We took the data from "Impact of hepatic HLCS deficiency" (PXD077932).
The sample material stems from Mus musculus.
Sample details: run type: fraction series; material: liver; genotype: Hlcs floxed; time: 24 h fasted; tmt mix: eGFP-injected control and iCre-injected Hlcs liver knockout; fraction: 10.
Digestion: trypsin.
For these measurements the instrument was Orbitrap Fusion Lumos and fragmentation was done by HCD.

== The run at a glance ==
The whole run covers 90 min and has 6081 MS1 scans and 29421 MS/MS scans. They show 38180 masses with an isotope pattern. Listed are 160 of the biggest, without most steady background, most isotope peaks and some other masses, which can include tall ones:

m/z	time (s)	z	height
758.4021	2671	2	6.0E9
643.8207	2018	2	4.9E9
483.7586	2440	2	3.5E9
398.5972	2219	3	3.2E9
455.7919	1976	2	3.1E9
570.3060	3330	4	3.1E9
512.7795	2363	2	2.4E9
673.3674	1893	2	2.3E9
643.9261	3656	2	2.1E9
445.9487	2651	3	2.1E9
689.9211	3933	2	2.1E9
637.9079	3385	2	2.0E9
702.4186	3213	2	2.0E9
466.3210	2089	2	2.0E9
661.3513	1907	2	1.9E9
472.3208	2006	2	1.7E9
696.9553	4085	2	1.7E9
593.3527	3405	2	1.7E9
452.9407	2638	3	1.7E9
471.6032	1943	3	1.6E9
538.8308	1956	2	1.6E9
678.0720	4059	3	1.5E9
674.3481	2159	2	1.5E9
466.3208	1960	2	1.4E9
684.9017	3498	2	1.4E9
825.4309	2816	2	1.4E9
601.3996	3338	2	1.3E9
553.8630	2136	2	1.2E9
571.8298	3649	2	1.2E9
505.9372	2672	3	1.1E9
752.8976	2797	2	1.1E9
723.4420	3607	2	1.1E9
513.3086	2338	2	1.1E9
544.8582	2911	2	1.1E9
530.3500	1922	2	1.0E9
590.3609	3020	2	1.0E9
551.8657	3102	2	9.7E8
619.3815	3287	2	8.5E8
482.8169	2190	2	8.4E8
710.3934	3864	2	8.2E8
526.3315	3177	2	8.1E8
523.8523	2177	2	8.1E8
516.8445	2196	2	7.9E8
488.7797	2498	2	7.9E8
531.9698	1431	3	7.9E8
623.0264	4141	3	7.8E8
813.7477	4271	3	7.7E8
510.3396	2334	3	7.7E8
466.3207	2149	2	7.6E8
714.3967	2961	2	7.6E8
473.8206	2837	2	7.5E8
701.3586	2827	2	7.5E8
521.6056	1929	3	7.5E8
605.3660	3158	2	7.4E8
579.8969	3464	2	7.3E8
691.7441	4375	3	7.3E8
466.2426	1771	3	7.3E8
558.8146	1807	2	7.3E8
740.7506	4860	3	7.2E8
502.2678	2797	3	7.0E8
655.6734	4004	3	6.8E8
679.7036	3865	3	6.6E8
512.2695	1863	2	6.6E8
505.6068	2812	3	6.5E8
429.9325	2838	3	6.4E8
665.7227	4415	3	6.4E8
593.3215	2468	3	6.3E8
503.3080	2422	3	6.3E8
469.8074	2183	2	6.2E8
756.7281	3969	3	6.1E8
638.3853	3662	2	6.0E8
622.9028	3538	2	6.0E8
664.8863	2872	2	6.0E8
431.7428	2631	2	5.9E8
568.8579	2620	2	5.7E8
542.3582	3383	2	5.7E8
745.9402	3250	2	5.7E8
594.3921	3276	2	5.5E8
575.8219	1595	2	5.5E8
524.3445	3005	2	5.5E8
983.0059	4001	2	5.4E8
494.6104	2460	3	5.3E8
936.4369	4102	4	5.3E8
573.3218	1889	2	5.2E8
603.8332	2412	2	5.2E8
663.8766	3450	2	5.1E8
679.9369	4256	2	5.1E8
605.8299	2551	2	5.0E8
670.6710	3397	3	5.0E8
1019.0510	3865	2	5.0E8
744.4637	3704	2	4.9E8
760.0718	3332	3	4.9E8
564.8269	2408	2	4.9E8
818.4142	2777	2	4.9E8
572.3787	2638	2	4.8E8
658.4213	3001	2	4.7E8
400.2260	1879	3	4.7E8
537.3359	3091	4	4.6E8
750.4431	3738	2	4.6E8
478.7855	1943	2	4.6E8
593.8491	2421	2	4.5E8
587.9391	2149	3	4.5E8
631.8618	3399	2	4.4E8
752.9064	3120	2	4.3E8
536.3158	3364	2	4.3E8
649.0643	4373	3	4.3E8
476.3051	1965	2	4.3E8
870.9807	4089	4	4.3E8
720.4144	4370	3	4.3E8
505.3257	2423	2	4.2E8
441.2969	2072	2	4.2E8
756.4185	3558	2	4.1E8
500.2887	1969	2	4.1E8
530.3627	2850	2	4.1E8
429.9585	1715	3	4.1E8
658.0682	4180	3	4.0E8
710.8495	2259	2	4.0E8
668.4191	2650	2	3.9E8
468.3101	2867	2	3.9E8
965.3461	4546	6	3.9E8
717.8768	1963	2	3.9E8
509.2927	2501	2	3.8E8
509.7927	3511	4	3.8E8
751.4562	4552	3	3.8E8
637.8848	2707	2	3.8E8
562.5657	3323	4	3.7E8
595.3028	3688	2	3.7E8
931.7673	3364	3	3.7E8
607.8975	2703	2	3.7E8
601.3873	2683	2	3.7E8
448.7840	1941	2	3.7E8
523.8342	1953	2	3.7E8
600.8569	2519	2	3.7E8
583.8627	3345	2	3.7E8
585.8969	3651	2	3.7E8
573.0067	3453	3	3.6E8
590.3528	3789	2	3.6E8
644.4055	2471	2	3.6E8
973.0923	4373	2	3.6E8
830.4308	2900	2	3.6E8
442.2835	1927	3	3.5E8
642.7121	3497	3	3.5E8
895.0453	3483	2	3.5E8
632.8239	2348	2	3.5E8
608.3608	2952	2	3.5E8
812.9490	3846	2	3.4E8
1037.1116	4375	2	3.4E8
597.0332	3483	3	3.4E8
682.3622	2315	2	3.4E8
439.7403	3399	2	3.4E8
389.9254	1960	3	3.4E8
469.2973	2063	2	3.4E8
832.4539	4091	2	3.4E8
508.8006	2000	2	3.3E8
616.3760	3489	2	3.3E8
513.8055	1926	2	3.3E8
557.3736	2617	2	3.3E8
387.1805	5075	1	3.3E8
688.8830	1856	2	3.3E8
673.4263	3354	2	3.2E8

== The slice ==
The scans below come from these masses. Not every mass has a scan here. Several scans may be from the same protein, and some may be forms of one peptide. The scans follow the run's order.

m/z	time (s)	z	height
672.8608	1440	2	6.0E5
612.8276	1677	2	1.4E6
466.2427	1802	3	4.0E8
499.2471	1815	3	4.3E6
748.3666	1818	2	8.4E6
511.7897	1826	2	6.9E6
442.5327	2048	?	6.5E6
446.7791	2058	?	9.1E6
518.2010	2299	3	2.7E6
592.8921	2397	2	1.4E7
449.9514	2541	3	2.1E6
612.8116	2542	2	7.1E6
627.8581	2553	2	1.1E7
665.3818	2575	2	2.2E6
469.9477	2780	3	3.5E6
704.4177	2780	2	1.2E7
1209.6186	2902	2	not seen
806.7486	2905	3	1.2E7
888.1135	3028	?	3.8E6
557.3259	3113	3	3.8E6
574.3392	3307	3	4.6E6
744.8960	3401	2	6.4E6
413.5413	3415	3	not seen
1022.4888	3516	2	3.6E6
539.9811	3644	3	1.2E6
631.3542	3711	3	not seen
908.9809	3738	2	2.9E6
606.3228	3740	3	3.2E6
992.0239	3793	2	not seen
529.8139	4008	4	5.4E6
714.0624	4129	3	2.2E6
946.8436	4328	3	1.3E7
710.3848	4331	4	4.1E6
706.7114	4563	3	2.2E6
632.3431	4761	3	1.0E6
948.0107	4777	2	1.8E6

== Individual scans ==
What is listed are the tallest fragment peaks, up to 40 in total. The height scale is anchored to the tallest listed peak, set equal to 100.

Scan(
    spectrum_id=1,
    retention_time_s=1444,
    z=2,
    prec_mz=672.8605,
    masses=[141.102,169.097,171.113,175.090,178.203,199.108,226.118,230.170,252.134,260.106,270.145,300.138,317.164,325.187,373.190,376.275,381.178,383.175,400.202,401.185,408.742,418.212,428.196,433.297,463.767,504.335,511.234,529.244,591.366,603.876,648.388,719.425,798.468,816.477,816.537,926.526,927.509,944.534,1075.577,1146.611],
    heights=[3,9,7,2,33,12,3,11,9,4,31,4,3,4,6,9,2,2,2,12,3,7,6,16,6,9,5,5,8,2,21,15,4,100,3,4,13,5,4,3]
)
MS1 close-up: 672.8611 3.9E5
Annotated peaks: 141.102 is PA-CO internal, 169.097 is PA internal, 171.113 is a2, 199.108 is b2, 226.118 is QP internal, 230.170 is intact tag, 252.134 is b3-H2O, 260.106 is MQ internal, 270.145 is b3, 300.138 is PAM internal, 373.190 is a4, 376.275 is y1, 383.175 is b4-H2O, 401.185 is b4, 408.742 is y7^2, 428.196 is PAMQ internal, 433.297 is y2, 463.767 is y8-H2O^2, 504.335 is y3, 511.234 is b5-H2O, 529.244 is b5, 591.366 is y4, 648.388 is y5, 719.425 is y6, 798.468 is y7-H2O, 816.477 is y7, 926.526 is y8-H2O, 927.509 is y8-NH3, 944.534 is y8, 1075.577 is y9, 1146.611 is y10
First choice: TPAMQPAGSAGK[+229.1629]
Confidence in the match: 99%
Source protein: Cordon-bleu protein-like 1 (Cobll1, Q3UMF0)

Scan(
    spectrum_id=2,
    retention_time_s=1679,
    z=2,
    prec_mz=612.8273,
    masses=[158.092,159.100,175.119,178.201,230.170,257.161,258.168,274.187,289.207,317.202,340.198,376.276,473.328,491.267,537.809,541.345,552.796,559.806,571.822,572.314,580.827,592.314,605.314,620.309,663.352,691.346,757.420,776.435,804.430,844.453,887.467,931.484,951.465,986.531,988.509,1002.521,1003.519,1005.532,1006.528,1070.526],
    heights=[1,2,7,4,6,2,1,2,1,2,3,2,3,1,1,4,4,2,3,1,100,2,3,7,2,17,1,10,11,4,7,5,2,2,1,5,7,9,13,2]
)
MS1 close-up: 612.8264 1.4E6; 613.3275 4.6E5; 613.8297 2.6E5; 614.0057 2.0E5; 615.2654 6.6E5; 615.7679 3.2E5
Annotated peaks: 158.092 is y1-NH3, 175.119 is y1, 230.170 is intact tag, 257.161 is y2-NH3, 274.187 is y2, 289.207 is a1, 317.202 is b1, 491.267 is b3, 541.345 is y5-CH4SO, 580.827 is p-CH4SO^2, 592.314 is a4, 620.309 is b4, 663.352 is a5, 691.346 is b5, 757.420 is y7-CH4SO, 776.435 is a6, 804.430 is b6, 844.453 is y8-CH4SO, 887.467 is b7-CH4SO, 951.465 is b7, 986.531 is b8-CH4SO
First choice: [+229.1629]-SSSEAIM[+15.9949]VR
Confidence in the match: 99%
Source protein: Cordon-bleu protein-like 1 (Cobll1, Q3UMF0)

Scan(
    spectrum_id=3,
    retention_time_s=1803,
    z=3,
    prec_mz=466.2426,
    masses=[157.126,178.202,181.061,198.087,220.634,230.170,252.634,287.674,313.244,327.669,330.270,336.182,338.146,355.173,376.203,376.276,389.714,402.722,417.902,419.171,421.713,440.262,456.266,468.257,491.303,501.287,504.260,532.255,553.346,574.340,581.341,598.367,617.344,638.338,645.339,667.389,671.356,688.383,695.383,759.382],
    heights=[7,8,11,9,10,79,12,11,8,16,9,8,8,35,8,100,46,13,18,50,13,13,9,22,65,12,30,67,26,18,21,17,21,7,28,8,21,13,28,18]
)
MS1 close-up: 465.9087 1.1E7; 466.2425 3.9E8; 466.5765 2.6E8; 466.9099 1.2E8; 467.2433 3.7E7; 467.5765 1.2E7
Annotated peaks: no assignments
First choice: unassigned

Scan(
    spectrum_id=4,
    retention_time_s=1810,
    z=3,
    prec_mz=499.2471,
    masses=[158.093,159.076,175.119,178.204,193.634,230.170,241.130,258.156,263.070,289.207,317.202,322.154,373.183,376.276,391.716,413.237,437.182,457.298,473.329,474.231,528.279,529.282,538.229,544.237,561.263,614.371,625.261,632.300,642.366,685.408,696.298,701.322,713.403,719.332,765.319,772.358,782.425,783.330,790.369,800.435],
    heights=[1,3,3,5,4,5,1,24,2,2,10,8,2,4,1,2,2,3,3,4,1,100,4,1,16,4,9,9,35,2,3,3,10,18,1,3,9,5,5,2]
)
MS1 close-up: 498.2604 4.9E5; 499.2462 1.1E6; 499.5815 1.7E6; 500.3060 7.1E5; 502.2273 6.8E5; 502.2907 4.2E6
Annotated peaks: 158.093 is y1-NH3, 159.076 is AS internal, 175.119 is y1, 230.170 is intact tag, 258.156 is y2-CH4SO, 263.070 is DM[+15.9949] internal, 289.207 is a1, 317.202 is b1, 322.154 is y2, 373.183 is y3-CH4SO, 437.182 is y3, 474.231 is y4-CH4SO, 529.282 is b3, 538.229 is y4, 561.263 is y5-CH4SO, 614.371 is a4, 625.261 is y5, 632.300 is y6-CH4SO, 642.366 is b4, 685.408 is a5, 696.298 is y6, 713.403 is b5, 719.332 is y7-CH4SO, 765.319 is y7-H2O, 782.425 is b6-H2O, 783.330 is y7, 790.369 is y8-CH4SO, 800.435 is b6
First choice: [+229.1629]-SPDIASASTDM[+15.9949]R
Confidence in the match: 99%
Source protein: Cordon-bleu protein-like 1 (Cobll1, Q3UMF0)

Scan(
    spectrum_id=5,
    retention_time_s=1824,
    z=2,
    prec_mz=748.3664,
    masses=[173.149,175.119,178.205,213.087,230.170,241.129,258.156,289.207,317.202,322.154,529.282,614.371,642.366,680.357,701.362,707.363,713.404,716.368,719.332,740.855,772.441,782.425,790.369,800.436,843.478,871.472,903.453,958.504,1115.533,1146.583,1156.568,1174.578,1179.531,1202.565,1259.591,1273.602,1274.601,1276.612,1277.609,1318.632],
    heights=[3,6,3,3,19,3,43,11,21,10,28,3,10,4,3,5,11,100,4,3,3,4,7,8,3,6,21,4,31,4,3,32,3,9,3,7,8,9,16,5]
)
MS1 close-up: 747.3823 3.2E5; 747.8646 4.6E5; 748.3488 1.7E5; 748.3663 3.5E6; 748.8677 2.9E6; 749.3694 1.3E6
The same neutral mass as scan 4, in a different charge state and at about the same time. The peaks in common include scan 4's b1, b3, b4, b5, b6, y1 and y2.
Annotated peaks: 175.119 is y1, 230.170 is intact tag, 258.156 is y2-CH4SO, 289.207 is a1, 317.202 is b1, 322.154 is y2, 529.282 is b3, 614.371 is a4, 642.366 is b4, 713.404 is b5, 716.368 is p-CH4SO^2, 719.332 is y7-CH4SO, 772.441 is a6, 782.425 is b6-H2O, 790.369 is y8-CH4SO, 800.436 is b6, 843.478 is a7, 871.472 is b7, 903.453 is y9-CH4SO, 958.504 is b8, 1115.533 is y11-CH4SO, 1146.583 is a10, 1156.568 is b10-H2O, 1174.578 is b10, 1179.531 is y11
First choice: [+229.1629]-SPDIASASTDM[+15.9949]R
Confidence in the match: 99%
Source protein: Cordon-bleu protein-like 1 (Cobll1, Q3UMF0)

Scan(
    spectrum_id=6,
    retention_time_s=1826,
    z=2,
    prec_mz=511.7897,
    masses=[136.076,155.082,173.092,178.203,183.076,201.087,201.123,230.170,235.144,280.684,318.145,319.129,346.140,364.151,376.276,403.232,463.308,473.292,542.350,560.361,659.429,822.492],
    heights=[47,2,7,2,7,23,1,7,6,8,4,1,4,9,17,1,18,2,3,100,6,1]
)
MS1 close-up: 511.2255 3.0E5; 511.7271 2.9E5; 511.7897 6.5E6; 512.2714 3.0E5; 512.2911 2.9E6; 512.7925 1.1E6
Annotated peaks: 136.076 is Y immonium, 173.092 is a2, 183.076 is b2-H2O, 201.087 is b2, 230.170 is intact tag, 346.140 is b3-H2O, 364.151 is b3, 376.276 is y1, 463.308 is y2, 542.350 is y3-H2O, 560.361 is y3, 659.429 is y4, 822.492 is y5
First choice: EAYVPSK[+229.1629]
Confidence in the match: 99%
Source protein: Coronin-1B (Coro1b, Q9WUM3)

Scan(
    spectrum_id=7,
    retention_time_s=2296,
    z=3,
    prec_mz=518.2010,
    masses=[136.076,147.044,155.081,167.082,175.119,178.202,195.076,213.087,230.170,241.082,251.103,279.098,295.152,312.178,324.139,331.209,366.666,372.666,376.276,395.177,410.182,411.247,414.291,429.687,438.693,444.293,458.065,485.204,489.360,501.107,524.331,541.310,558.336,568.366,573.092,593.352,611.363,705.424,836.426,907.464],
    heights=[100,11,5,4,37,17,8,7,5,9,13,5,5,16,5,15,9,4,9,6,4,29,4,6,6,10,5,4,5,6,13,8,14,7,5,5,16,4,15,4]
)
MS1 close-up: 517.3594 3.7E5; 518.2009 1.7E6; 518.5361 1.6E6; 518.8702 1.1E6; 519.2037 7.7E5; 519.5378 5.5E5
Annotated peaks: no assignments
First choice: no peptide assigned

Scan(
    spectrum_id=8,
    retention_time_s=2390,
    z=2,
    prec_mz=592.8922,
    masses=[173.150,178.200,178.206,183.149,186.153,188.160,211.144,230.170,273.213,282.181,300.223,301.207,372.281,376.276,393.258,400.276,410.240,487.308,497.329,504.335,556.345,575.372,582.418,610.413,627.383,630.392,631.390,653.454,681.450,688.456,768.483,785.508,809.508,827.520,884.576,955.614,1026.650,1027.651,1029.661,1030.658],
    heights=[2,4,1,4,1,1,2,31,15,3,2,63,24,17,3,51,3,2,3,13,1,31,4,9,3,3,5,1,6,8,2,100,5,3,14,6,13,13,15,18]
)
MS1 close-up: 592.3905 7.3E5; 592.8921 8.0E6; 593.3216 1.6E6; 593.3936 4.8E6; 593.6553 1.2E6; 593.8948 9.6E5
Annotated peaks: 183.149 is PI-CO internal, 211.144 is PI internal, 230.170 is intact tag, 273.213 is a1, 282.181 is PIA internal, 301.207 is b1, 372.281 is a2, 376.276 is y1, 393.258 is y5^2, 400.276 is b2, 410.240 is PIAQ internal, 487.308 is y2-NH3, 497.329 is b3, 504.335 is y2, 575.372 is y3, 582.418 is a4, 610.413 is b4, 653.454 is a5, 681.450 is b5, 688.456 is y4, 768.483 is y5-NH3, 785.508 is y5, 809.508 is b6, 884.576 is y6
First choice: [+229.1629]-AVPIAQK[+229.1629]
Confidence in the match: 99%
Source protein: Diablo IAP-binding mitochondrial protein (Diablo, Q9JIQ3) (or a close relative)

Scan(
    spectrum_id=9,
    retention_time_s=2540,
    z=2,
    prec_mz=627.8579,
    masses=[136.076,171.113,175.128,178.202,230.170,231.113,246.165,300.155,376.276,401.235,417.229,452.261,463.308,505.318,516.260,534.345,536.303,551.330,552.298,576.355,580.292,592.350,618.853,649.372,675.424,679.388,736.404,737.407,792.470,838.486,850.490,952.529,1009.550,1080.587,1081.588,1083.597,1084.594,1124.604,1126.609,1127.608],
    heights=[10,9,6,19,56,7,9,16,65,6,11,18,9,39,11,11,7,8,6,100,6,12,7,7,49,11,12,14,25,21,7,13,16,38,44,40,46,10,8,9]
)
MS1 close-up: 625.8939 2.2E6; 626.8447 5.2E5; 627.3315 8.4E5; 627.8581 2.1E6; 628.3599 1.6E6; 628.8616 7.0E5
Annotated peaks: no assignments
First choice: no peptide assigned

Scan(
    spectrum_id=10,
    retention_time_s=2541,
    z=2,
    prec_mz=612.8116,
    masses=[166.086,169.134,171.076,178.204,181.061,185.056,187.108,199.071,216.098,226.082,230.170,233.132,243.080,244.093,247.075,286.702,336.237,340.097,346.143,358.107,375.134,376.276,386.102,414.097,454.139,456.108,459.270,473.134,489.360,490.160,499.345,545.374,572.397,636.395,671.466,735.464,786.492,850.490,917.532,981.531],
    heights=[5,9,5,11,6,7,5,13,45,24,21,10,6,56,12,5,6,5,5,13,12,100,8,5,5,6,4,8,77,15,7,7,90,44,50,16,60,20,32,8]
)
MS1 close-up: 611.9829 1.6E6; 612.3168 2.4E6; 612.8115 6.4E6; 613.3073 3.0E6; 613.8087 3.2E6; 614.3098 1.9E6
Annotated peaks: 216.098 is a2, 226.082 is b2-H2O, 230.170 is intact tag, 244.093 is b2, 247.075 is MD internal, 346.143 is MDV internal, 358.107 is b3-NH3, 375.134 is b3, 376.276 is y1, 473.134 is b4-NH3, 489.360 is y2, 490.160 is b4, 572.397 is y3-CH4SO, 636.395 is y3, 671.466 is y4-CH4SO, 735.464 is y4, 786.492 is y5-CH4SO, 850.490 is y5, 917.532 is y6-CH4SO, 981.531 is y6
First choice: NEMDVM[+15.9949]IK[+229.1629]
Confidence in the match: 99%
Source protein: Inositol monophosphatase 1 (Impa1, O55023)

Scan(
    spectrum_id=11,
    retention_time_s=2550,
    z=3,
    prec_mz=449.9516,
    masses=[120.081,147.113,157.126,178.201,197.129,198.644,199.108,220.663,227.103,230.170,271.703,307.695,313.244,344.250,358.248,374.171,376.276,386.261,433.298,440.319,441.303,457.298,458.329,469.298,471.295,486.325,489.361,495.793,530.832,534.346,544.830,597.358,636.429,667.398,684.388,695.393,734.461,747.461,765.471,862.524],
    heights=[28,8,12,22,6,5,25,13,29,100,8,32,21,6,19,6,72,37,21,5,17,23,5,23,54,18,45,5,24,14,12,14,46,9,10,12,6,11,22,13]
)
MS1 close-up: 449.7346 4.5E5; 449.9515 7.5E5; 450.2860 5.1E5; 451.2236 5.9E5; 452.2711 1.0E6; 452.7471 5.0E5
Annotated peaks: 230.170 is intact tag, 307.695 is b3^2, 376.276 is y1, 433.298 is y2, 534.346 is y3, 597.358 is b3-NH3, 684.388 is b4-NH3, 734.461 is y5
First choice: [+229.1629]-RLDSLTGK[+229.1629]
Confidence in the match: 95%
Source protein: RCC1 and BTB domain-containing protein 2 (Rcbtb2, Q99LJ7)

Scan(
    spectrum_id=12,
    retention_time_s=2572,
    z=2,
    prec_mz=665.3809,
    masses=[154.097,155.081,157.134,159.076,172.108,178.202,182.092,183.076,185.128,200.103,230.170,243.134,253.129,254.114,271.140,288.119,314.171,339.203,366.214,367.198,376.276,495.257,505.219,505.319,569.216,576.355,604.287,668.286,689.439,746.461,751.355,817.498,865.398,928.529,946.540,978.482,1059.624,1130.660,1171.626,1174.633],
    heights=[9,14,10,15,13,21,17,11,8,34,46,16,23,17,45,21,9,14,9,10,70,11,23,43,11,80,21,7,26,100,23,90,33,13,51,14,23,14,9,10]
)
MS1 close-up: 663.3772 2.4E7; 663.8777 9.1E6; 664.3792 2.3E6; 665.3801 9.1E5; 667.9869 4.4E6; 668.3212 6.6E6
Annotated peaks: 157.134 is AL-CO internal, 172.108 is a2, 182.092 is b2-H2O, 183.076 is b2-NH3, 185.128 is AL internal, 200.103 is b2, 230.170 is intact tag, 243.134 is LE internal, 253.129 is b3-H2O, 254.114 is b3-NH3, 271.140 is b3, 314.171 is ALE internal, 366.214 is b4-H2O, 367.198 is b4-NH3, 376.276 is y1, 495.257 is b5-H2O, 505.319 is y2, 576.355 is y3, 689.439 is y4, 746.461 is y5, 817.498 is y6, 928.529 is y7-H2O, 946.540 is y7, 1059.624 is y8, 1130.660 is y9
First choice: QAALEAGLAEK[+229.1629]
Confidence in the match: 99%
Source protein: Valine--tRNA ligase, mitochondrial (Vars2, Q3U2A8)

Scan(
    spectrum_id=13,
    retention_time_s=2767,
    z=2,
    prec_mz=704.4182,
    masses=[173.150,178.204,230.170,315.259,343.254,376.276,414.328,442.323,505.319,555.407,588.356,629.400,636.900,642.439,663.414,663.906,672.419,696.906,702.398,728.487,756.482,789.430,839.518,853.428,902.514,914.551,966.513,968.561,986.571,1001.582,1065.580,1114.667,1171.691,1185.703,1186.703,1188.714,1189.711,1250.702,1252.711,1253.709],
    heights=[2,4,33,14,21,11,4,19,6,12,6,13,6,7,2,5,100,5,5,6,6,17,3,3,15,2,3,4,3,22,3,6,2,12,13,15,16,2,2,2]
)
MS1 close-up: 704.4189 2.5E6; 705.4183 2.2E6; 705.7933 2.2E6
Annotated peaks: 230.170 is intact tag, 315.259 is a1, 343.254 is b1, 376.276 is y1, 414.328 is a2, 442.323 is b2, 505.319 is y2, 555.407 is b3, 588.356 is y3-CH4SO, 642.439 is b4, 672.419 is p-CH4SO^2, 702.398 is y4-CH4SO, 728.487 is a5, 756.482 is b5, 789.430 is y5-CH4SO, 839.518 is b6-CH4SO, 853.428 is y5, 902.514 is y6-CH4SO, 966.513 is y6, 968.561 is b7-CH4SO, 1001.582 is y7-CH4SO, 1065.580 is y7
First choice: [+229.1629]-IVLSNM[+15.9949]EK[+229.1629]
Confidence in the match: 99%
Source protein: Inositol monophosphatase 1 (Impa1, O55023)

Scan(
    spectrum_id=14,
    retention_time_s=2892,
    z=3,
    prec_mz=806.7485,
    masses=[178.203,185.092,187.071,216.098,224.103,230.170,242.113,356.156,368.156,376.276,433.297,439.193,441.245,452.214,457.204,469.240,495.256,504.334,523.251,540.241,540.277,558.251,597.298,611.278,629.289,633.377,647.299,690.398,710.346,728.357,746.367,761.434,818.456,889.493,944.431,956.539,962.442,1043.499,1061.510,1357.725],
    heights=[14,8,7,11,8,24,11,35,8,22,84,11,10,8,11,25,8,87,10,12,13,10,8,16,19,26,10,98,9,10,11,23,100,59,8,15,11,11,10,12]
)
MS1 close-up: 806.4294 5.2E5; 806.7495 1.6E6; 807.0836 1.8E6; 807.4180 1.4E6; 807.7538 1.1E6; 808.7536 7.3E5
Annotated peaks: 185.092 is PS internal, 187.071 is GE internal, 216.098 is b3, 224.103 is PSG-H2O internal, 230.170 is intact tag, 242.113 is PSG internal, 356.156 is PSGN internal, 376.276 is y1, 433.297 is y2, 457.204 is b6-H2O, 469.240 is PSGNL internal, 504.334 is y3, 540.277 is PSGNLA internal, 558.251 is b7-H2O, 629.289 is b8-H2O, 633.377 is y4, 647.299 is b8, 690.398 is y5, 728.357 is b9-H2O, 746.367 is b9, 761.434 is y6, 818.456 is y7, 889.493 is y8, 944.431 is b11-H2O, 962.442 is b11, 1043.499 is b12-H2O, 1061.510 is b12, 1357.725 is y13
First choice: SGASTATAVTDVPSGNLAGAGEAGK[+229.1629]
Confidence in the match: 99%
Source protein: Coronin-1B (Coro1b, Q9WUM3)

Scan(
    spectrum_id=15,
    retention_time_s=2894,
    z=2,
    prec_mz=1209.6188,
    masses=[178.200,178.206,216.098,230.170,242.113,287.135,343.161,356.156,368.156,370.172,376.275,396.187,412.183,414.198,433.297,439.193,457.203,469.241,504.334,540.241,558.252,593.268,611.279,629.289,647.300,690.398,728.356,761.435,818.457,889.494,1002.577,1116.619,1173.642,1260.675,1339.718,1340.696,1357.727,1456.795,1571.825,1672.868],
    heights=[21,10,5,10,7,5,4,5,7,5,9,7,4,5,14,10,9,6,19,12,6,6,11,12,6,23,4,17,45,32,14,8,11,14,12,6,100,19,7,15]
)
The same neutral mass as scan 14, at another charge and at about the same time. Shared peaks include that scan's y1, y2, y3, y5, y6, y7, y8 and y13.
Annotated peaks: 216.098 is b3, 230.170 is intact tag, 242.113 is PSG internal, 356.156 is PSGN internal, 376.275 is y1, 433.297 is y2, 457.203 is b6-H2O, 469.241 is PSGNL internal, 504.334 is y3, 558.252 is b7-H2O, 629.289 is b8-H2O, 647.300 is b8, 690.398 is y5, 728.356 is b9-H2O, 761.435 is y6, 818.457 is y7, 889.494 is y8, 1002.577 is y9, 1116.619 is y10, 1173.642 is y11, 1260.675 is y12, 1339.718 is y13-H2O, 1340.696 is y13-NH3, 1357.727 is y13, 1456.795 is y14, 1571.825 is y15, 1672.868 is y16
First choice: SGASTATAVTDVPSGNLAGAGEAGK[+229.1629]
Confidence in the match: 99%
Source protein: Coronin-1B (Coro1b, Q9WUM3)

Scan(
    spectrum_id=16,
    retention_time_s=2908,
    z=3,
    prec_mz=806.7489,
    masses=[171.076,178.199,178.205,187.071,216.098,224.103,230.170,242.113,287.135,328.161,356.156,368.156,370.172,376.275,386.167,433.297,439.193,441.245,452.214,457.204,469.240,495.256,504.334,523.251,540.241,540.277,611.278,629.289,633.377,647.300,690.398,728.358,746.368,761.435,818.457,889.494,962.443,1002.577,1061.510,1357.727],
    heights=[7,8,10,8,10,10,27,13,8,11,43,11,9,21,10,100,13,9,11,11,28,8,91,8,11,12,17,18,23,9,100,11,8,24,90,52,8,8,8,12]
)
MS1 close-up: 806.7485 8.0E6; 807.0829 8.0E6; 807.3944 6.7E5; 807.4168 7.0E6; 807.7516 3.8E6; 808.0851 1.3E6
Same precursor as scan 14 and at about the same time. The peaks in common include scan 14's y2, y3, y4, y5, y6, y7, y8 and y13.
Annotated peaks: 187.071 is GE internal, 216.098 is b3, 224.103 is PSG-H2O internal, 230.170 is intact tag, 242.113 is PSG internal, 356.156 is PSGN internal, 376.275 is y1, 386.167 is b5-H2O, 433.297 is y2, 457.204 is b6-H2O, 469.240 is PSGNL internal, 504.334 is y3, 540.277 is PSGNLA internal, 629.289 is b8-H2O, 633.377 is y4, 647.300 is b8, 690.398 is y5, 728.358 is b9-H2O, 746.368 is b9, 761.435 is y6, 818.457 is y7, 889.494 is y8, 962.443 is b11, 1002.577 is y9, 1061.510 is b12, 1357.727 is y13
First choice: SGASTATAVTDVPSGNLAGAGEAGK[+229.1629]
Confidence in the match: 99%
Source protein: Coronin-1B (Coro1b, Q9WUM3)

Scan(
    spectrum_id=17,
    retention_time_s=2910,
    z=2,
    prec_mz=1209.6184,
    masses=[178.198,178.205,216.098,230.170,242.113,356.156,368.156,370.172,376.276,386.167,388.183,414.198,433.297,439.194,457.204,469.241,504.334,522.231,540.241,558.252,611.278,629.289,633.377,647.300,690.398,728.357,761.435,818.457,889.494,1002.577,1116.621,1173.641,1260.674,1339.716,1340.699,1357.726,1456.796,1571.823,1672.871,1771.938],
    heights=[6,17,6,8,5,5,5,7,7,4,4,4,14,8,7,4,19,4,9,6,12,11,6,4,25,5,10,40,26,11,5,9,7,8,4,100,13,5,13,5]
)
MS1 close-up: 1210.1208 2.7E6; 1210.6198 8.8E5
Same precursor as scan 15 and at about the same time. Shared peaks include that scan's y9, y10, y11, y12, y13, y14, y15 and y16.
Annotated peaks: 216.098 is b3, 230.170 is intact tag, 242.113 is PSG internal, 356.156 is PSGN internal, 376.276 is y1, 386.167 is b5-H2O, 433.297 is y2, 457.204 is b6-H2O, 469.241 is PSGNL internal, 504.334 is y3, 558.252 is b7-H2O, 629.289 is b8-H2O, 633.377 is y4, 647.300 is b8, 690.398 is y5, 728.357 is b9-H2O, 761.435 is y6, 818.457 is y7, 889.494 is y8, 1002.577 is y9, 1116.621 is y10, 1173.641 is y11, 1260.674 is y12, 1339.716 is y13-H2O, 1340.699 is y13-NH3, 1357.726 is y13, 1456.796 is y14, 1571.823 is y15, 1672.871 is y16, 1771.938 is y17
First choice: SGASTATAVTDVPSGNLAGAGEAGK[+229.1629]
Confidence in the match: 99%
Source protein: Coronin-1B (Coro1b, Q9WUM3)

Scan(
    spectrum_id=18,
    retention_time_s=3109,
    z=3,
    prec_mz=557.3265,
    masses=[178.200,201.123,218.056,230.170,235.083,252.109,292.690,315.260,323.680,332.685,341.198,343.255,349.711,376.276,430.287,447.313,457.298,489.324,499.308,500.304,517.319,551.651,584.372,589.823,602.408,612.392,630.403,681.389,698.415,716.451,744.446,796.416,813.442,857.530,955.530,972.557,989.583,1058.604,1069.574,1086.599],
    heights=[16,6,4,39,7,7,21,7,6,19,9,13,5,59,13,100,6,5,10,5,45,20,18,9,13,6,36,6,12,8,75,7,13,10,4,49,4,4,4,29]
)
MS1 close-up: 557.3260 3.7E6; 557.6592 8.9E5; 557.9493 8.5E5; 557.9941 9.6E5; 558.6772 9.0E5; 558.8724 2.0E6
Annotated peaks: 201.123 is SL internal, 230.170 is intact tag, 252.109 is NH internal, 292.690 is y3^2, 315.260 is a1, 341.198 is y4-NH3^2, 343.255 is b1, 349.711 is y4^2, 376.276 is y1, 430.287 is b2, 447.313 is y2, 489.324 is a3, 499.308 is b3-H2O, 517.319 is b3, 551.651 is p-NH3^3, 584.372 is y3, 602.408 is a4, 612.392 is b4-H2O, 630.403 is b4, 681.389 is y4-NH3, 698.415 is y4, 716.451 is a5, 744.446 is b5, 796.416 is y5-NH3, 813.442 is y5, 857.530 is b6, 955.530 is b7-NH3, 972.557 is b7, 1058.604 is a8, 1069.574 is b8-NH3, 1086.599 is b8
First choice: [+229.1629]-LSSLNLDNHAK[+229.1629]
Confidence in the match: 99%
Source protein: Small ribosomal subunit protein mS35 (Mrps35, Q8BJZ4)

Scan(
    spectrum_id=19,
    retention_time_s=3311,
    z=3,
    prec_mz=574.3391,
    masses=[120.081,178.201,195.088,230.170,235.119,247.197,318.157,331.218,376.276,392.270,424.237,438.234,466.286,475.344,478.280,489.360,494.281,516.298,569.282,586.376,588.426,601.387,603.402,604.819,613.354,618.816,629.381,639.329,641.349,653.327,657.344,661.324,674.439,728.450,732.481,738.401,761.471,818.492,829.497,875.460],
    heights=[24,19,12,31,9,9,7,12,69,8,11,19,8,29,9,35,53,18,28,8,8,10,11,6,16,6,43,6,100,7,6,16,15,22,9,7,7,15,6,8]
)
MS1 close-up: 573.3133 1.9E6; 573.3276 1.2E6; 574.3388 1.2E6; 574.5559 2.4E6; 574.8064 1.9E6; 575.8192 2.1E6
Annotated peaks: 230.170 is intact tag, 376.276 is y1, 489.360 is y2, 516.298 is b4, 588.426 is y3, 601.387 is a5, 629.381 is b5, 728.450 is b6, 732.481 is y5, 829.497 is b7
First choice: [+229.1629]-ASAGLVTC[+57.0215]GSVLK[+229.1629]
Confidence in the match: 99%
Source protein: Stromal cell-derived factor 2-like protein 1 (Sdf2l1, Q9ESP1)

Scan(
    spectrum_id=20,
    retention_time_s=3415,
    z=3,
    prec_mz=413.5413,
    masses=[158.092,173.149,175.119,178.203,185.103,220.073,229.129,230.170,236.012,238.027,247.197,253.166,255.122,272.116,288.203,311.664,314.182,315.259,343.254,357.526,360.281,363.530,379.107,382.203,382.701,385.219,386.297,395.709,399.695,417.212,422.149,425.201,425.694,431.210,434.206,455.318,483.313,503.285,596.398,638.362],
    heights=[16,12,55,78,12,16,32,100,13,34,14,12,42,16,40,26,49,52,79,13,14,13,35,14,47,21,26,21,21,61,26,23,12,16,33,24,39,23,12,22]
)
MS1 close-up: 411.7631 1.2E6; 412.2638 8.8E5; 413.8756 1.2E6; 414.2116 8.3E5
Annotated peaks: no assignments
First choice: unknown

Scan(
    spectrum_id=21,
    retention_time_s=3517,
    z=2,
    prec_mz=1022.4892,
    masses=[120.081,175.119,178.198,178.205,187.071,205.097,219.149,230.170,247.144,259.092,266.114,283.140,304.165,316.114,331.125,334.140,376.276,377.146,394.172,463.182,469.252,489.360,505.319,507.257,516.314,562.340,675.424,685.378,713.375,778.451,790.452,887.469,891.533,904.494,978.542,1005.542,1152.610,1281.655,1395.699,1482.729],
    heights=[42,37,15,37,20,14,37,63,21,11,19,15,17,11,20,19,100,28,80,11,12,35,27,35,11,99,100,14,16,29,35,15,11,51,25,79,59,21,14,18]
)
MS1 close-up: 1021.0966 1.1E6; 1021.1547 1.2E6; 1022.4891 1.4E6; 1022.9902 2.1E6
Annotated peaks: 120.081 is F immonium, 187.071 is GE internal, 205.097 is FG internal, 219.149 is a2, 230.170 is intact tag, 247.144 is b2, 259.092 is EE internal, 304.165 is b3, 316.114 is GEE internal, 331.125 is ESN internal, 334.140 is FGE internal, 376.276 is y1, 463.182 is FGEE internal, 505.319 is y2, 562.340 is y3, 675.424 is y4, 790.452 is y5, 887.469 is y6-NH3, 904.494 is y6, 1005.542 is y7, 1152.610 is y8, 1281.655 is y9, 1395.699 is y10, 1482.729 is y11
First choice: VFGEESNEFTNDLGEK[+229.1629]
Confidence in the match: 99%
Source protein: Inositol polyphosphate 1-phosphatase (Inpp1, P49442)

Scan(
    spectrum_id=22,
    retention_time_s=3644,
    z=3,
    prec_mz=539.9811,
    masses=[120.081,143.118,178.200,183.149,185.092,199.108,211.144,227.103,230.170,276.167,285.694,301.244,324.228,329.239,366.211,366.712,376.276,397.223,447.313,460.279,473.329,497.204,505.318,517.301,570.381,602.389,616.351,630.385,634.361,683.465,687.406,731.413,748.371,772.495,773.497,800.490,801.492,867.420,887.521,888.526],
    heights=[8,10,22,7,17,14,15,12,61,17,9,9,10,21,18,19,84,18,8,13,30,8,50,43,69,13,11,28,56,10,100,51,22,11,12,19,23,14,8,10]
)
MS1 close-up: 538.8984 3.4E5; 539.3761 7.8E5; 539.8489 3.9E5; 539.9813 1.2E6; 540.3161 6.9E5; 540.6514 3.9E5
Annotated peaks: 185.092 is SP internal, 199.108 is PE-CO internal, 227.103 is PE internal, 230.170 is intact tag, 301.244 is a1, 329.239 is b1, 366.211 is y4^2, 376.276 is y1, 460.279 is b2, 505.318 is y2, 517.301 is b3, 602.389 is a4, 616.351 is y3-H2O, 630.385 is b4, 634.361 is y3, 687.406 is b5, 731.413 is y4, 772.495 is a6, 800.490 is b6, 887.521 is b7
First choice: [+229.1629]-VMGLGLSPEEK[+229.1629]
Confidence in the match: 99%
Source protein: Apoptosis-inducing factor 1, mitochondrial (Aifm1, Q9Z0X1)

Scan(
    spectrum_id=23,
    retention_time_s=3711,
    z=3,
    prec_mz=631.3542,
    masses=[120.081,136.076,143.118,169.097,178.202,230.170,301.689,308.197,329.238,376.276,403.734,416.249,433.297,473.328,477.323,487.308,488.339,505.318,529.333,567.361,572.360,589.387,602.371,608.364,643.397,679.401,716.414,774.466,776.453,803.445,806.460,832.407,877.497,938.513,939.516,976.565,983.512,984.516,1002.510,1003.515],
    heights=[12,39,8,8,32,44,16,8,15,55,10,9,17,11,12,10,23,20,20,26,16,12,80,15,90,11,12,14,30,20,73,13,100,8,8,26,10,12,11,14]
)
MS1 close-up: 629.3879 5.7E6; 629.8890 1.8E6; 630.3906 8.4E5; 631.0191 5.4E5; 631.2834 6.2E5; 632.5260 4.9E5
Annotated peaks: 230.170 is intact tag, 329.238 is b1, 376.276 is y1, 477.323 is y2, 608.364 is y3, 679.401 is y4, 776.453 is y5, 832.407 is b6, 938.513 is b8-CH4SO, 939.516 is b8-CH4SO iso1, 1002.510 is b8, 1003.515 is b8 iso1
First choice: [+229.1629]-VPGSM[+15.9949]DLGIPAMTK[+229.1629] selected as M+1
Confidence in the match: 85%
Also possible: [+229.1629]-VP[+15.9949]GSMDLGIPAMTK[+229.1629] selected as M+1 (prob. 10%)
Source protein: Group XIIB secretory phospholipase A2-like protein (Pla2g12b, Q99P27)

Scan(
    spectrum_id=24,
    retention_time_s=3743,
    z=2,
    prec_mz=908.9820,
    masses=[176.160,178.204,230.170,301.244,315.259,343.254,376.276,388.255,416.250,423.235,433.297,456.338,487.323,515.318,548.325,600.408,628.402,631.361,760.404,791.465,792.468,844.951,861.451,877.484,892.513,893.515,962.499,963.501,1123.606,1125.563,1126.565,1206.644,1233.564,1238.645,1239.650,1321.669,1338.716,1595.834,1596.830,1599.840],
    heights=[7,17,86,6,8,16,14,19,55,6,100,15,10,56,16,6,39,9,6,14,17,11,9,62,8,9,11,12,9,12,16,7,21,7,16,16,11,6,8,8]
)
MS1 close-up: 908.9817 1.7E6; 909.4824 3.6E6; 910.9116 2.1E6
Annotated peaks: 230.170 is intact tag, 376.276 is y1, 388.255 is a1, 416.250 is b1, 433.297 is y2, 487.323 is a2, 515.318 is b2, 548.325 is y3, 600.408 is a3, 628.402 is b3, 631.361 is y4-CH4SO, 760.404 is y5-CH4SO, 791.465 is b4, 861.451 is y6-CH4SO, 892.513 is b5, 893.515 is b5 iso1, 962.499 is y7-CH4SO, 963.501 is y7-CH4SO iso1, 1125.563 is y8-CH4SO, 1126.565 is y8-CH4SO iso1, 1238.645 is y9-CH4SO
First choice: [+229.1629]-WVIYTTEM[+15.9949]N[+0.9840]GK[+229.1629]
Confidence in the match: 99%
Source protein: NADH dehydrogenase [ubiquinone] 1 alpha subcomplex subunit 12 (Ndufa12, Q7TMF3)

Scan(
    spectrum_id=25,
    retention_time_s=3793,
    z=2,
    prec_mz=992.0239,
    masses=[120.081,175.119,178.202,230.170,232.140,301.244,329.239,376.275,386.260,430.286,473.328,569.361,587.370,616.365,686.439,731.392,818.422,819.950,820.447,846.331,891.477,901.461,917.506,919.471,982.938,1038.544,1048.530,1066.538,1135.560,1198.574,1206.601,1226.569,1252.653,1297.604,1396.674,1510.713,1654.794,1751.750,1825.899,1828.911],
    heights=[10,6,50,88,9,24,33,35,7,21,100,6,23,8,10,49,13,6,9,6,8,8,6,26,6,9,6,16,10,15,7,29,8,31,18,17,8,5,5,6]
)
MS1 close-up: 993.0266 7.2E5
Annotated peaks: 120.081 is F immonium, 230.170 is intact tag, 301.244 is a1, 329.239 is b1, 376.275 is y1, 430.286 is b2, 473.328 is y2, 569.361 is y3-H2O, 587.370 is y3, 616.365 is b3, 686.439 is y4, 731.392 is b4, 818.422 is b5, 891.477 is a6, 901.461 is b6-H2O, 917.506 is y6, 919.471 is b6, 1038.544 is a7, 1048.530 is b7-H2O, 1066.538 is b7, 1198.574 is a8, 1226.569 is b8, 1252.653 is y9, 1297.604 is b9, 1396.674 is b10, 1510.713 is b11, 1654.794 is y12
First choice: [+229.1629]-VTWDSTFC[+57.0215]AVNPK[+229.1629]
Confidence in the match: 99%
Source protein: Coronin-1B (Coro1b, Q9WUM3)

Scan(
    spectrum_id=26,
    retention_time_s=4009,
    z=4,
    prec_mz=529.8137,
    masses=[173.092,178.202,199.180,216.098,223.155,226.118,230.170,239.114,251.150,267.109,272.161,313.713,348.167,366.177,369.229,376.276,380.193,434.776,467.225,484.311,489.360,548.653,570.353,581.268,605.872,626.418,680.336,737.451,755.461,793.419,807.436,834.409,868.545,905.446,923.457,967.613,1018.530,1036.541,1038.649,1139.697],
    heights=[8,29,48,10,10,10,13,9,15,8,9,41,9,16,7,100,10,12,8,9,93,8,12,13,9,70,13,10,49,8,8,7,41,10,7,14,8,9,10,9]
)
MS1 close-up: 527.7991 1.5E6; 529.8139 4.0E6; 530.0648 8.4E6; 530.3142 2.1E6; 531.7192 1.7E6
Annotated peaks: 173.092 is AT internal, 199.180 is a2, 216.098 is TN internal, 223.155 is LH-CO internal, 230.170 is intact tag, 239.114 is HT internal, 251.150 is LH internal, 267.109 is EH internal, 272.161 is VAT internal, 313.713 is y3^2, 366.177 is DLH internal, 369.229 is y4-H2O^2, 376.276 is y1, 380.193 is LEH internal, 434.776 is y5^2, 467.225 is DLHT internal, 484.311 is y6^2, 489.360 is y2, 570.353 is y8^2, 605.872 is y9^2, 626.418 is y3, 737.451 is y4-H2O, 755.461 is y4, 807.436 is b7, 868.545 is y5, 967.613 is y6, 1038.649 is y7, 1139.697 is y8
First choice: LIDLHTNVATAVLEHIK[+229.1629]
Confidence in the match: 99%
Source protein: Sec1 family domain-containing protein 1 (Scfd1, Q8BRF7)

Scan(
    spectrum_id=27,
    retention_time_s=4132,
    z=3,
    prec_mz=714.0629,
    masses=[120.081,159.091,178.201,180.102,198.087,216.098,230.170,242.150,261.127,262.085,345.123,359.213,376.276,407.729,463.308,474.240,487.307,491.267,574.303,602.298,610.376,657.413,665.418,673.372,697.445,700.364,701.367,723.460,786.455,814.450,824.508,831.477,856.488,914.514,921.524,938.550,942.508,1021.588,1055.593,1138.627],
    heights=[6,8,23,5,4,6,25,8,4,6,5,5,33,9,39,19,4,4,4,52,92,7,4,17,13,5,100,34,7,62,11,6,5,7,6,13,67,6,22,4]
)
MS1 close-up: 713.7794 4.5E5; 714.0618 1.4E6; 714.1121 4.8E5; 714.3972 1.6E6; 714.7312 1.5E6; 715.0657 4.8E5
Annotated peaks: 120.081 is F immonium, 198.087 is NT-H2O internal, 216.098 is NT internal, 230.170 is intact tag, 242.150 is IQ internal, 261.127 is LM[+15.9949] internal, 262.085 is M[+15.9949]N internal, 359.213 is b1, 376.276 is y1, 463.308 is y2, 474.240 is b2, 574.303 is a3, 602.298 is b3, 610.376 is y3, 673.372 is a4, 701.367 is b4, 723.460 is y4, 786.455 is a5, 814.450 is b5, 824.508 is y5, 914.514 is a6, 921.524 is y6-NH3, 938.550 is y6, 942.508 is b6, 1021.588 is y7-CH4SO, 1055.593 is b7, 1138.627 is b8-CH4SO
First choice: [+229.1629]-EDQVIQLM[+15.9949]NTIFSK[+229.1629]
Confidence in the match: 99%
Source protein: Dolichyl-diphosphooligosaccharide--protein glycosyltransferase subunit 2 (Rpn2, Q9DBG6)

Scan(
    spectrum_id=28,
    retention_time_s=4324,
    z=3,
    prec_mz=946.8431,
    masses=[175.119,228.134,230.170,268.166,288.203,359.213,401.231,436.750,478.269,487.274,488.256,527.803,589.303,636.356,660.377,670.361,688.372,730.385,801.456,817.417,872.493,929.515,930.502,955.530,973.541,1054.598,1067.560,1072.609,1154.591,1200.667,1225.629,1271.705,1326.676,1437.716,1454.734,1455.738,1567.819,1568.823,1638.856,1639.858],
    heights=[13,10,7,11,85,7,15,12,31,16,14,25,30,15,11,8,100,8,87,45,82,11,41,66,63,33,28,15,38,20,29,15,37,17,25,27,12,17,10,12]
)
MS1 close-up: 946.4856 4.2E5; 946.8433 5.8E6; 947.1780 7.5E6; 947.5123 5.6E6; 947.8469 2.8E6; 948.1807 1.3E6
Annotated peaks: 175.119 is y1, 228.134 is VQ internal, 230.170 is intact tag, 288.203 is y2, 359.213 is b1, 488.256 is b2, 589.303 is b3, 660.377 is a4, 670.361 is b4-H2O, 688.372 is b4, 730.385 is y6, 801.456 is b5, 817.417 is y7, 872.493 is b6, 930.502 is y8, 955.530 is b7-H2O, 973.541 is b7, 1054.598 is b8-H2O, 1067.560 is y9, 1072.609 is b8, 1154.591 is y10, 1200.667 is b9, 1225.629 is y11, 1271.705 is b10, 1326.676 is y12, 1437.716 is y13-NH3, 1454.734 is y13, 1455.738 is y13 iso1, 1567.819 is y14, 1568.823 is y14 iso1, 1638.856 is y15, 1639.858 is y15 iso1
First choice: [+229.1629]-EETVLATVQALQTASHLSQQADLR
Confidence in the match: 99%
Source protein: Dolichyl-diphosphooligosaccharide--protein glycosyltransferase subunit 2 (Rpn2, Q9DBG6)

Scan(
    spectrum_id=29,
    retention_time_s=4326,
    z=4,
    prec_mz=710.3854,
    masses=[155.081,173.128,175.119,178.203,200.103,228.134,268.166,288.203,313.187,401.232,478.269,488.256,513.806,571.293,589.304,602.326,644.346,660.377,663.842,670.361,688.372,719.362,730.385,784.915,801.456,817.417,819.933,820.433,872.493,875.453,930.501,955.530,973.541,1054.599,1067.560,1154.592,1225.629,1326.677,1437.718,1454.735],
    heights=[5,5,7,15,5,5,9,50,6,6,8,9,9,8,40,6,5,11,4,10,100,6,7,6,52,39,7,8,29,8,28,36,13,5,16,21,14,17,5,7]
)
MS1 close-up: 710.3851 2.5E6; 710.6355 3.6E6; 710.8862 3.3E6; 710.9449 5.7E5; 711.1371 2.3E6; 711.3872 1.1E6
Same neutral mass as scan 28, in a different charge state and at about the same time. Recurring here: scan 28's y6, y7, y8, y9, y10, y11, y12 and y13.
Annotated peaks: 175.119 is y1, 200.103 is QA internal, 228.134 is VQ internal, 288.203 is y2, 313.187 is QAL internal, 488.256 is b2, 571.293 is b3-H2O, 589.304 is b3, 602.326 is y5, 660.377 is a4, 663.842 is y12^2, 670.361 is b4-H2O, 688.372 is b4, 719.362 is y13-NH3^2, 730.385 is y6, 801.456 is b5, 817.417 is y7, 819.933 is y15^2, 820.433 is y15^2 iso1, 872.493 is b6, 875.453 is y16-NH3^2, 930.501 is y8, 955.530 is b7-H2O, 973.541 is b7, 1054.599 is b8-H2O, 1067.560 is y9, 1154.592 is y10, 1225.629 is y11, 1326.677 is y12, 1437.718 is y13-NH3, 1454.735 is y13
First choice: [+229.1629]-EETVLATVQALQTASHLSQQADLR
Confidence in the match: 99%
Source protein: Dolichyl-diphosphooligosaccharide--protein glycosyltransferase subunit 2 (Rpn2, Q9DBG6)

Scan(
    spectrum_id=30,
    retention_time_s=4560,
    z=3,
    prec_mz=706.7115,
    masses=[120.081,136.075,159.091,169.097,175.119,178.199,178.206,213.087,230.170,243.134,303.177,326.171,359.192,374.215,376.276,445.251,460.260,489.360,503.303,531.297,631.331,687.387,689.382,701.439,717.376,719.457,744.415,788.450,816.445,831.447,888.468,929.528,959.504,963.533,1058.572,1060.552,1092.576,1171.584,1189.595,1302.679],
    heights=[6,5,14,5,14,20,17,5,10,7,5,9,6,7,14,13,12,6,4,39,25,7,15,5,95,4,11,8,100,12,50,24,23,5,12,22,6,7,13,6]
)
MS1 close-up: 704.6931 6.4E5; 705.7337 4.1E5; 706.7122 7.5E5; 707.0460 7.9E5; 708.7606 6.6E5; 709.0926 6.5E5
Annotated peaks: 159.091 is W immonium, 175.119 is y1, 230.170 is intact tag, 243.134 is LE internal, 303.177 is y2, 374.215 is y3, 445.251 is y4, 460.260 is b2, 503.303 is a3, 531.297 is b3, 631.331 is y5, 689.382 is a4, 717.376 is b4, 744.415 is y6, 788.450 is a5, 816.445 is b5, 831.447 is y7, 888.468 is y8, 929.528 is b6, 959.504 is y9, 1058.572 is b7, 1060.552 is y10, 1171.584 is y11-H2O, 1189.595 is y11, 1302.679 is y12
First choice: [+229.1629]-TEAWVLETAGSLWAAQR
Confidence in the match: 99%
Source protein: Secernin-2 (Scrn2, Q8VCA8)

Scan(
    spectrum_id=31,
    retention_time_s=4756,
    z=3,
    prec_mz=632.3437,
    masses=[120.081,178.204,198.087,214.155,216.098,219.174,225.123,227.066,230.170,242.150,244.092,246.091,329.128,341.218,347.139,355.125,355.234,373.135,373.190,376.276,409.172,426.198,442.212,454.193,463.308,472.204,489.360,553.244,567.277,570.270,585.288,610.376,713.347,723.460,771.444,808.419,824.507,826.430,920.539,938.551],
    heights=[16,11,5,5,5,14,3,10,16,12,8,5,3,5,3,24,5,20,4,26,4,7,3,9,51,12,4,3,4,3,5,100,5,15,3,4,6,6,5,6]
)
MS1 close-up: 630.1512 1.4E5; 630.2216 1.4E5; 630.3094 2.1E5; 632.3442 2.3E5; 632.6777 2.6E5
Against scan 27, this peptide measures about 245.16 Da lighter. The peaks in common include that scan's y1, y2, y3, y4, y5 and y6.
Annotated peaks: 120.081 is F immonium, 198.087 is NT-H2O internal, 214.155 is IQ-CO internal, 216.098 is NT internal, 227.066 is b2-H2O, 230.170 is intact tag, 242.150 is IQ internal, 244.092 is DQ internal, 246.091 is MN internal, 329.128 is MNT-H2O internal, 341.218 is QVI internal, 347.139 is MNT internal, 355.125 is b3-H2O, 355.234 is IQL internal, 373.135 is b3, 373.190 is QLM internal, 376.276 is y1, 454.193 is b4-H2O, 463.308 is y2, 472.204 is b4, 567.277 is b5-H2O, 585.288 is b5, 610.376 is y3, 713.347 is b6, 723.460 is y4, 808.419 is b7-H2O, 824.507 is y5, 826.430 is b7, 920.539 is y6-H2O, 938.551 is y6
First choice: EDQVIQLMNTIFSK[+229.1629]
Confidence in the match: 99%
Source protein: Dolichyl-diphosphooligosaccharide--protein glycosyltransferase subunit 2 (Rpn2, Q9DBG6)

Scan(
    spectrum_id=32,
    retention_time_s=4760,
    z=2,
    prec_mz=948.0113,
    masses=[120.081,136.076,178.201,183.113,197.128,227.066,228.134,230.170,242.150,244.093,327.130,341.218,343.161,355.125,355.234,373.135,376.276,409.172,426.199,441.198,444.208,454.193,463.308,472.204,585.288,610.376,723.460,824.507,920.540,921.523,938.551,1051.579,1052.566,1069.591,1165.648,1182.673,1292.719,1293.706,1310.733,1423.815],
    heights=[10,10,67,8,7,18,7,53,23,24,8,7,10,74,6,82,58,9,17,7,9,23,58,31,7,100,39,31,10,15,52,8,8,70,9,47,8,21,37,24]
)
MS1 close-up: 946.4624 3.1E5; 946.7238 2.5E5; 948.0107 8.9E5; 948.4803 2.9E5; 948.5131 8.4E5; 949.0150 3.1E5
Same neutral mass as scan 31, in a different charge state and at about the same time. The peaks in common include scan 31's b4, b5, y1, y2, y3, y4, y5 and y6.
Annotated peaks: 120.081 is F immonium, 227.066 is b2-H2O, 228.134 is QV internal, 230.170 is intact tag, 242.150 is IQ internal, 244.093 is DQ internal, 341.218 is QVI internal, 343.161 is DQV internal, 355.125 is b3-H2O, 355.234 is IQL internal, 373.135 is b3, 376.276 is y1, 444.208 is a4, 454.193 is b4-H2O, 463.308 is y2, 472.204 is b4, 585.288 is b5, 610.376 is y3, 723.460 is y4, 824.507 is y5, 920.540 is y6-H2O, 921.523 is y6-NH3, 938.551 is y6, 1051.579 is y7-H2O, 1052.566 is y7-NH3, 1069.591 is y7, 1165.648 is y8-NH3, 1182.673 is y8, 1292.719 is y9-H2O, 1293.706 is y9-NH3, 1310.733 is y9, 1423.815 is y10
First choice: EDQVIQLMNTIFSK[+229.1629]
Confidence in the match: 99%
Source protein: Dolichyl-diphosphooligosaccharide--protein glycosyltransferase subunit 2 (Rpn2, Q9DBG6)

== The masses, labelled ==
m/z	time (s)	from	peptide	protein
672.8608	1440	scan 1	TPAMQPAGSAGK[+229.1629]	Cobll1
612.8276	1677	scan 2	[+229.1629]-SSSEAIM[+15.9949]VR	Cobll1
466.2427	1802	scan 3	not assigned	-
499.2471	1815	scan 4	[+229.1629]-SPDIASASTDM[+15.9949]R	Cobll1
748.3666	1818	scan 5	[+229.1629]-SPDIASASTDM[+15.9949]R	Cobll1
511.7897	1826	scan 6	EAYVPSK[+229.1629]	Coro1b
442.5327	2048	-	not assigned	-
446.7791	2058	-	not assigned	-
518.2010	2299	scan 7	not assigned	-
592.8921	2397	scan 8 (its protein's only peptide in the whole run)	[+229.1629]-AVPIAQK[+229.1629]	Diablo (or a close relative) (rests on one peptide)
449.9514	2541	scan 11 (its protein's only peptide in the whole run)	[+229.1629]-RLDSLTGK[+229.1629]	Rcbtb2 (rests on one peptide)
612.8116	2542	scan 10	NEMDVM[+15.9949]IK[+229.1629]	Impa1
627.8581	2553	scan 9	not assigned	-
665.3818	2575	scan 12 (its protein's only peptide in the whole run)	QAALEAGLAEK[+229.1629]	Vars2 (rests on one peptide)
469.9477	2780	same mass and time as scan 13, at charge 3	[+229.1629]-IVLSNM[+15.9949]EK[+229.1629]	Impa1
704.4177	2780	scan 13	[+229.1629]-IVLSNM[+15.9949]EK[+229.1629]	Impa1
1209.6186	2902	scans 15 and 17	SGASTATAVTDVPSGNLAGAGEAGK[+229.1629]	Coro1b
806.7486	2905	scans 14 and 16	SGASTATAVTDVPSGNLAGAGEAGK[+229.1629]	Coro1b
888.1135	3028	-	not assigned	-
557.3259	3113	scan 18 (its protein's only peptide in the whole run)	[+229.1629]-LSSLNLDNHAK[+229.1629]	Mrps35 (rests on one peptide)
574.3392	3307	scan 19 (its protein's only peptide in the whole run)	[+229.1629]-ASAGLVTC[+57.0215]GSVLK[+229.1629]	Sdf2l1 (rests on one peptide)
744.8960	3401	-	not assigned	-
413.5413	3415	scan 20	not assigned	-
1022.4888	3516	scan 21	VFGEESNEFTNDLGEK[+229.1629]	Inpp1
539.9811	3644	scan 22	[+229.1629]-VMGLGLSPEEK[+229.1629]	Aifm1
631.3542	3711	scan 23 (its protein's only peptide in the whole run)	[+229.1629]-VPGSM[+15.9949]DLGIPAMTK[+229.1629] selected as M+1 (site uncertain)	Pla2g12b (rests on one peptide)
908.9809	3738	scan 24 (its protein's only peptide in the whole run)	[+229.1629]-WVIYTTEM[+15.9949]N[+0.9840]GK[+229.1629]	Ndufa12 (rests on one peptide)
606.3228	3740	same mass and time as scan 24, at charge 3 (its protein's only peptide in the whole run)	[+229.1629]-WVIYTTEM[+15.9949]N[+0.9840]GK[+229.1629]	Ndufa12 (rests on one peptide)
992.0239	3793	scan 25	[+229.1629]-VTWDSTFC[+57.0215]AVNPK[+229.1629]	Coro1b
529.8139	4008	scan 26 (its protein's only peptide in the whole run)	LIDLHTNVATAVLEHIK[+229.1629]	Scfd1 (rests on one peptide)
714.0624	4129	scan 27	[+229.1629]-EDQVIQLM[+15.9949]NTIFSK[+229.1629]	Rpn2
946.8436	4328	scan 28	[+229.1629]-EETVLATVQALQTASHLSQQADLR	Rpn2
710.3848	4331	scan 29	[+229.1629]-EETVLATVQALQTASHLSQQADLR	Rpn2
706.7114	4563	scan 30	[+229.1629]-TEAWVLETAGSLWAAQR	Scrn2
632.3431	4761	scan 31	EDQVIQLMNTIFSK[+229.1629]	Rpn2
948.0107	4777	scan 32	EDQVIQLMNTIFSK[+229.1629]	Rpn2

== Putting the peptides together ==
- Scans 1, 2, 4 and 5: 3 peptides of Cordon-bleu protein-like 1 (Cobll1, Q3UMF0). These scans cover residues 16-27, 373-381 and 521-532 of its 1273 residues.
- Scans 6, 14, 15, 16, 17 and 25: 3 peptides of Coronin-1B (Coro1b, Q9WUM3). These scans cover residues 34-46, 394-400 and 423-447 of its 484 residues.
- Scans 10 and 13: 2 peptides of Inositol monophosphatase 1 (Impa1, O55023). These scans cover residues 29-36 and 174-181 of its 277 residues.
- Scans 27, 28, 29, 31 and 32: 2 peptides of Dolichyl-diphosphooligosaccharide--protein glycosyltransferase subunit 2 (Rpn2, Q9DBG6). These scans cover residues 155-178 and 230-243 of its 631 residues.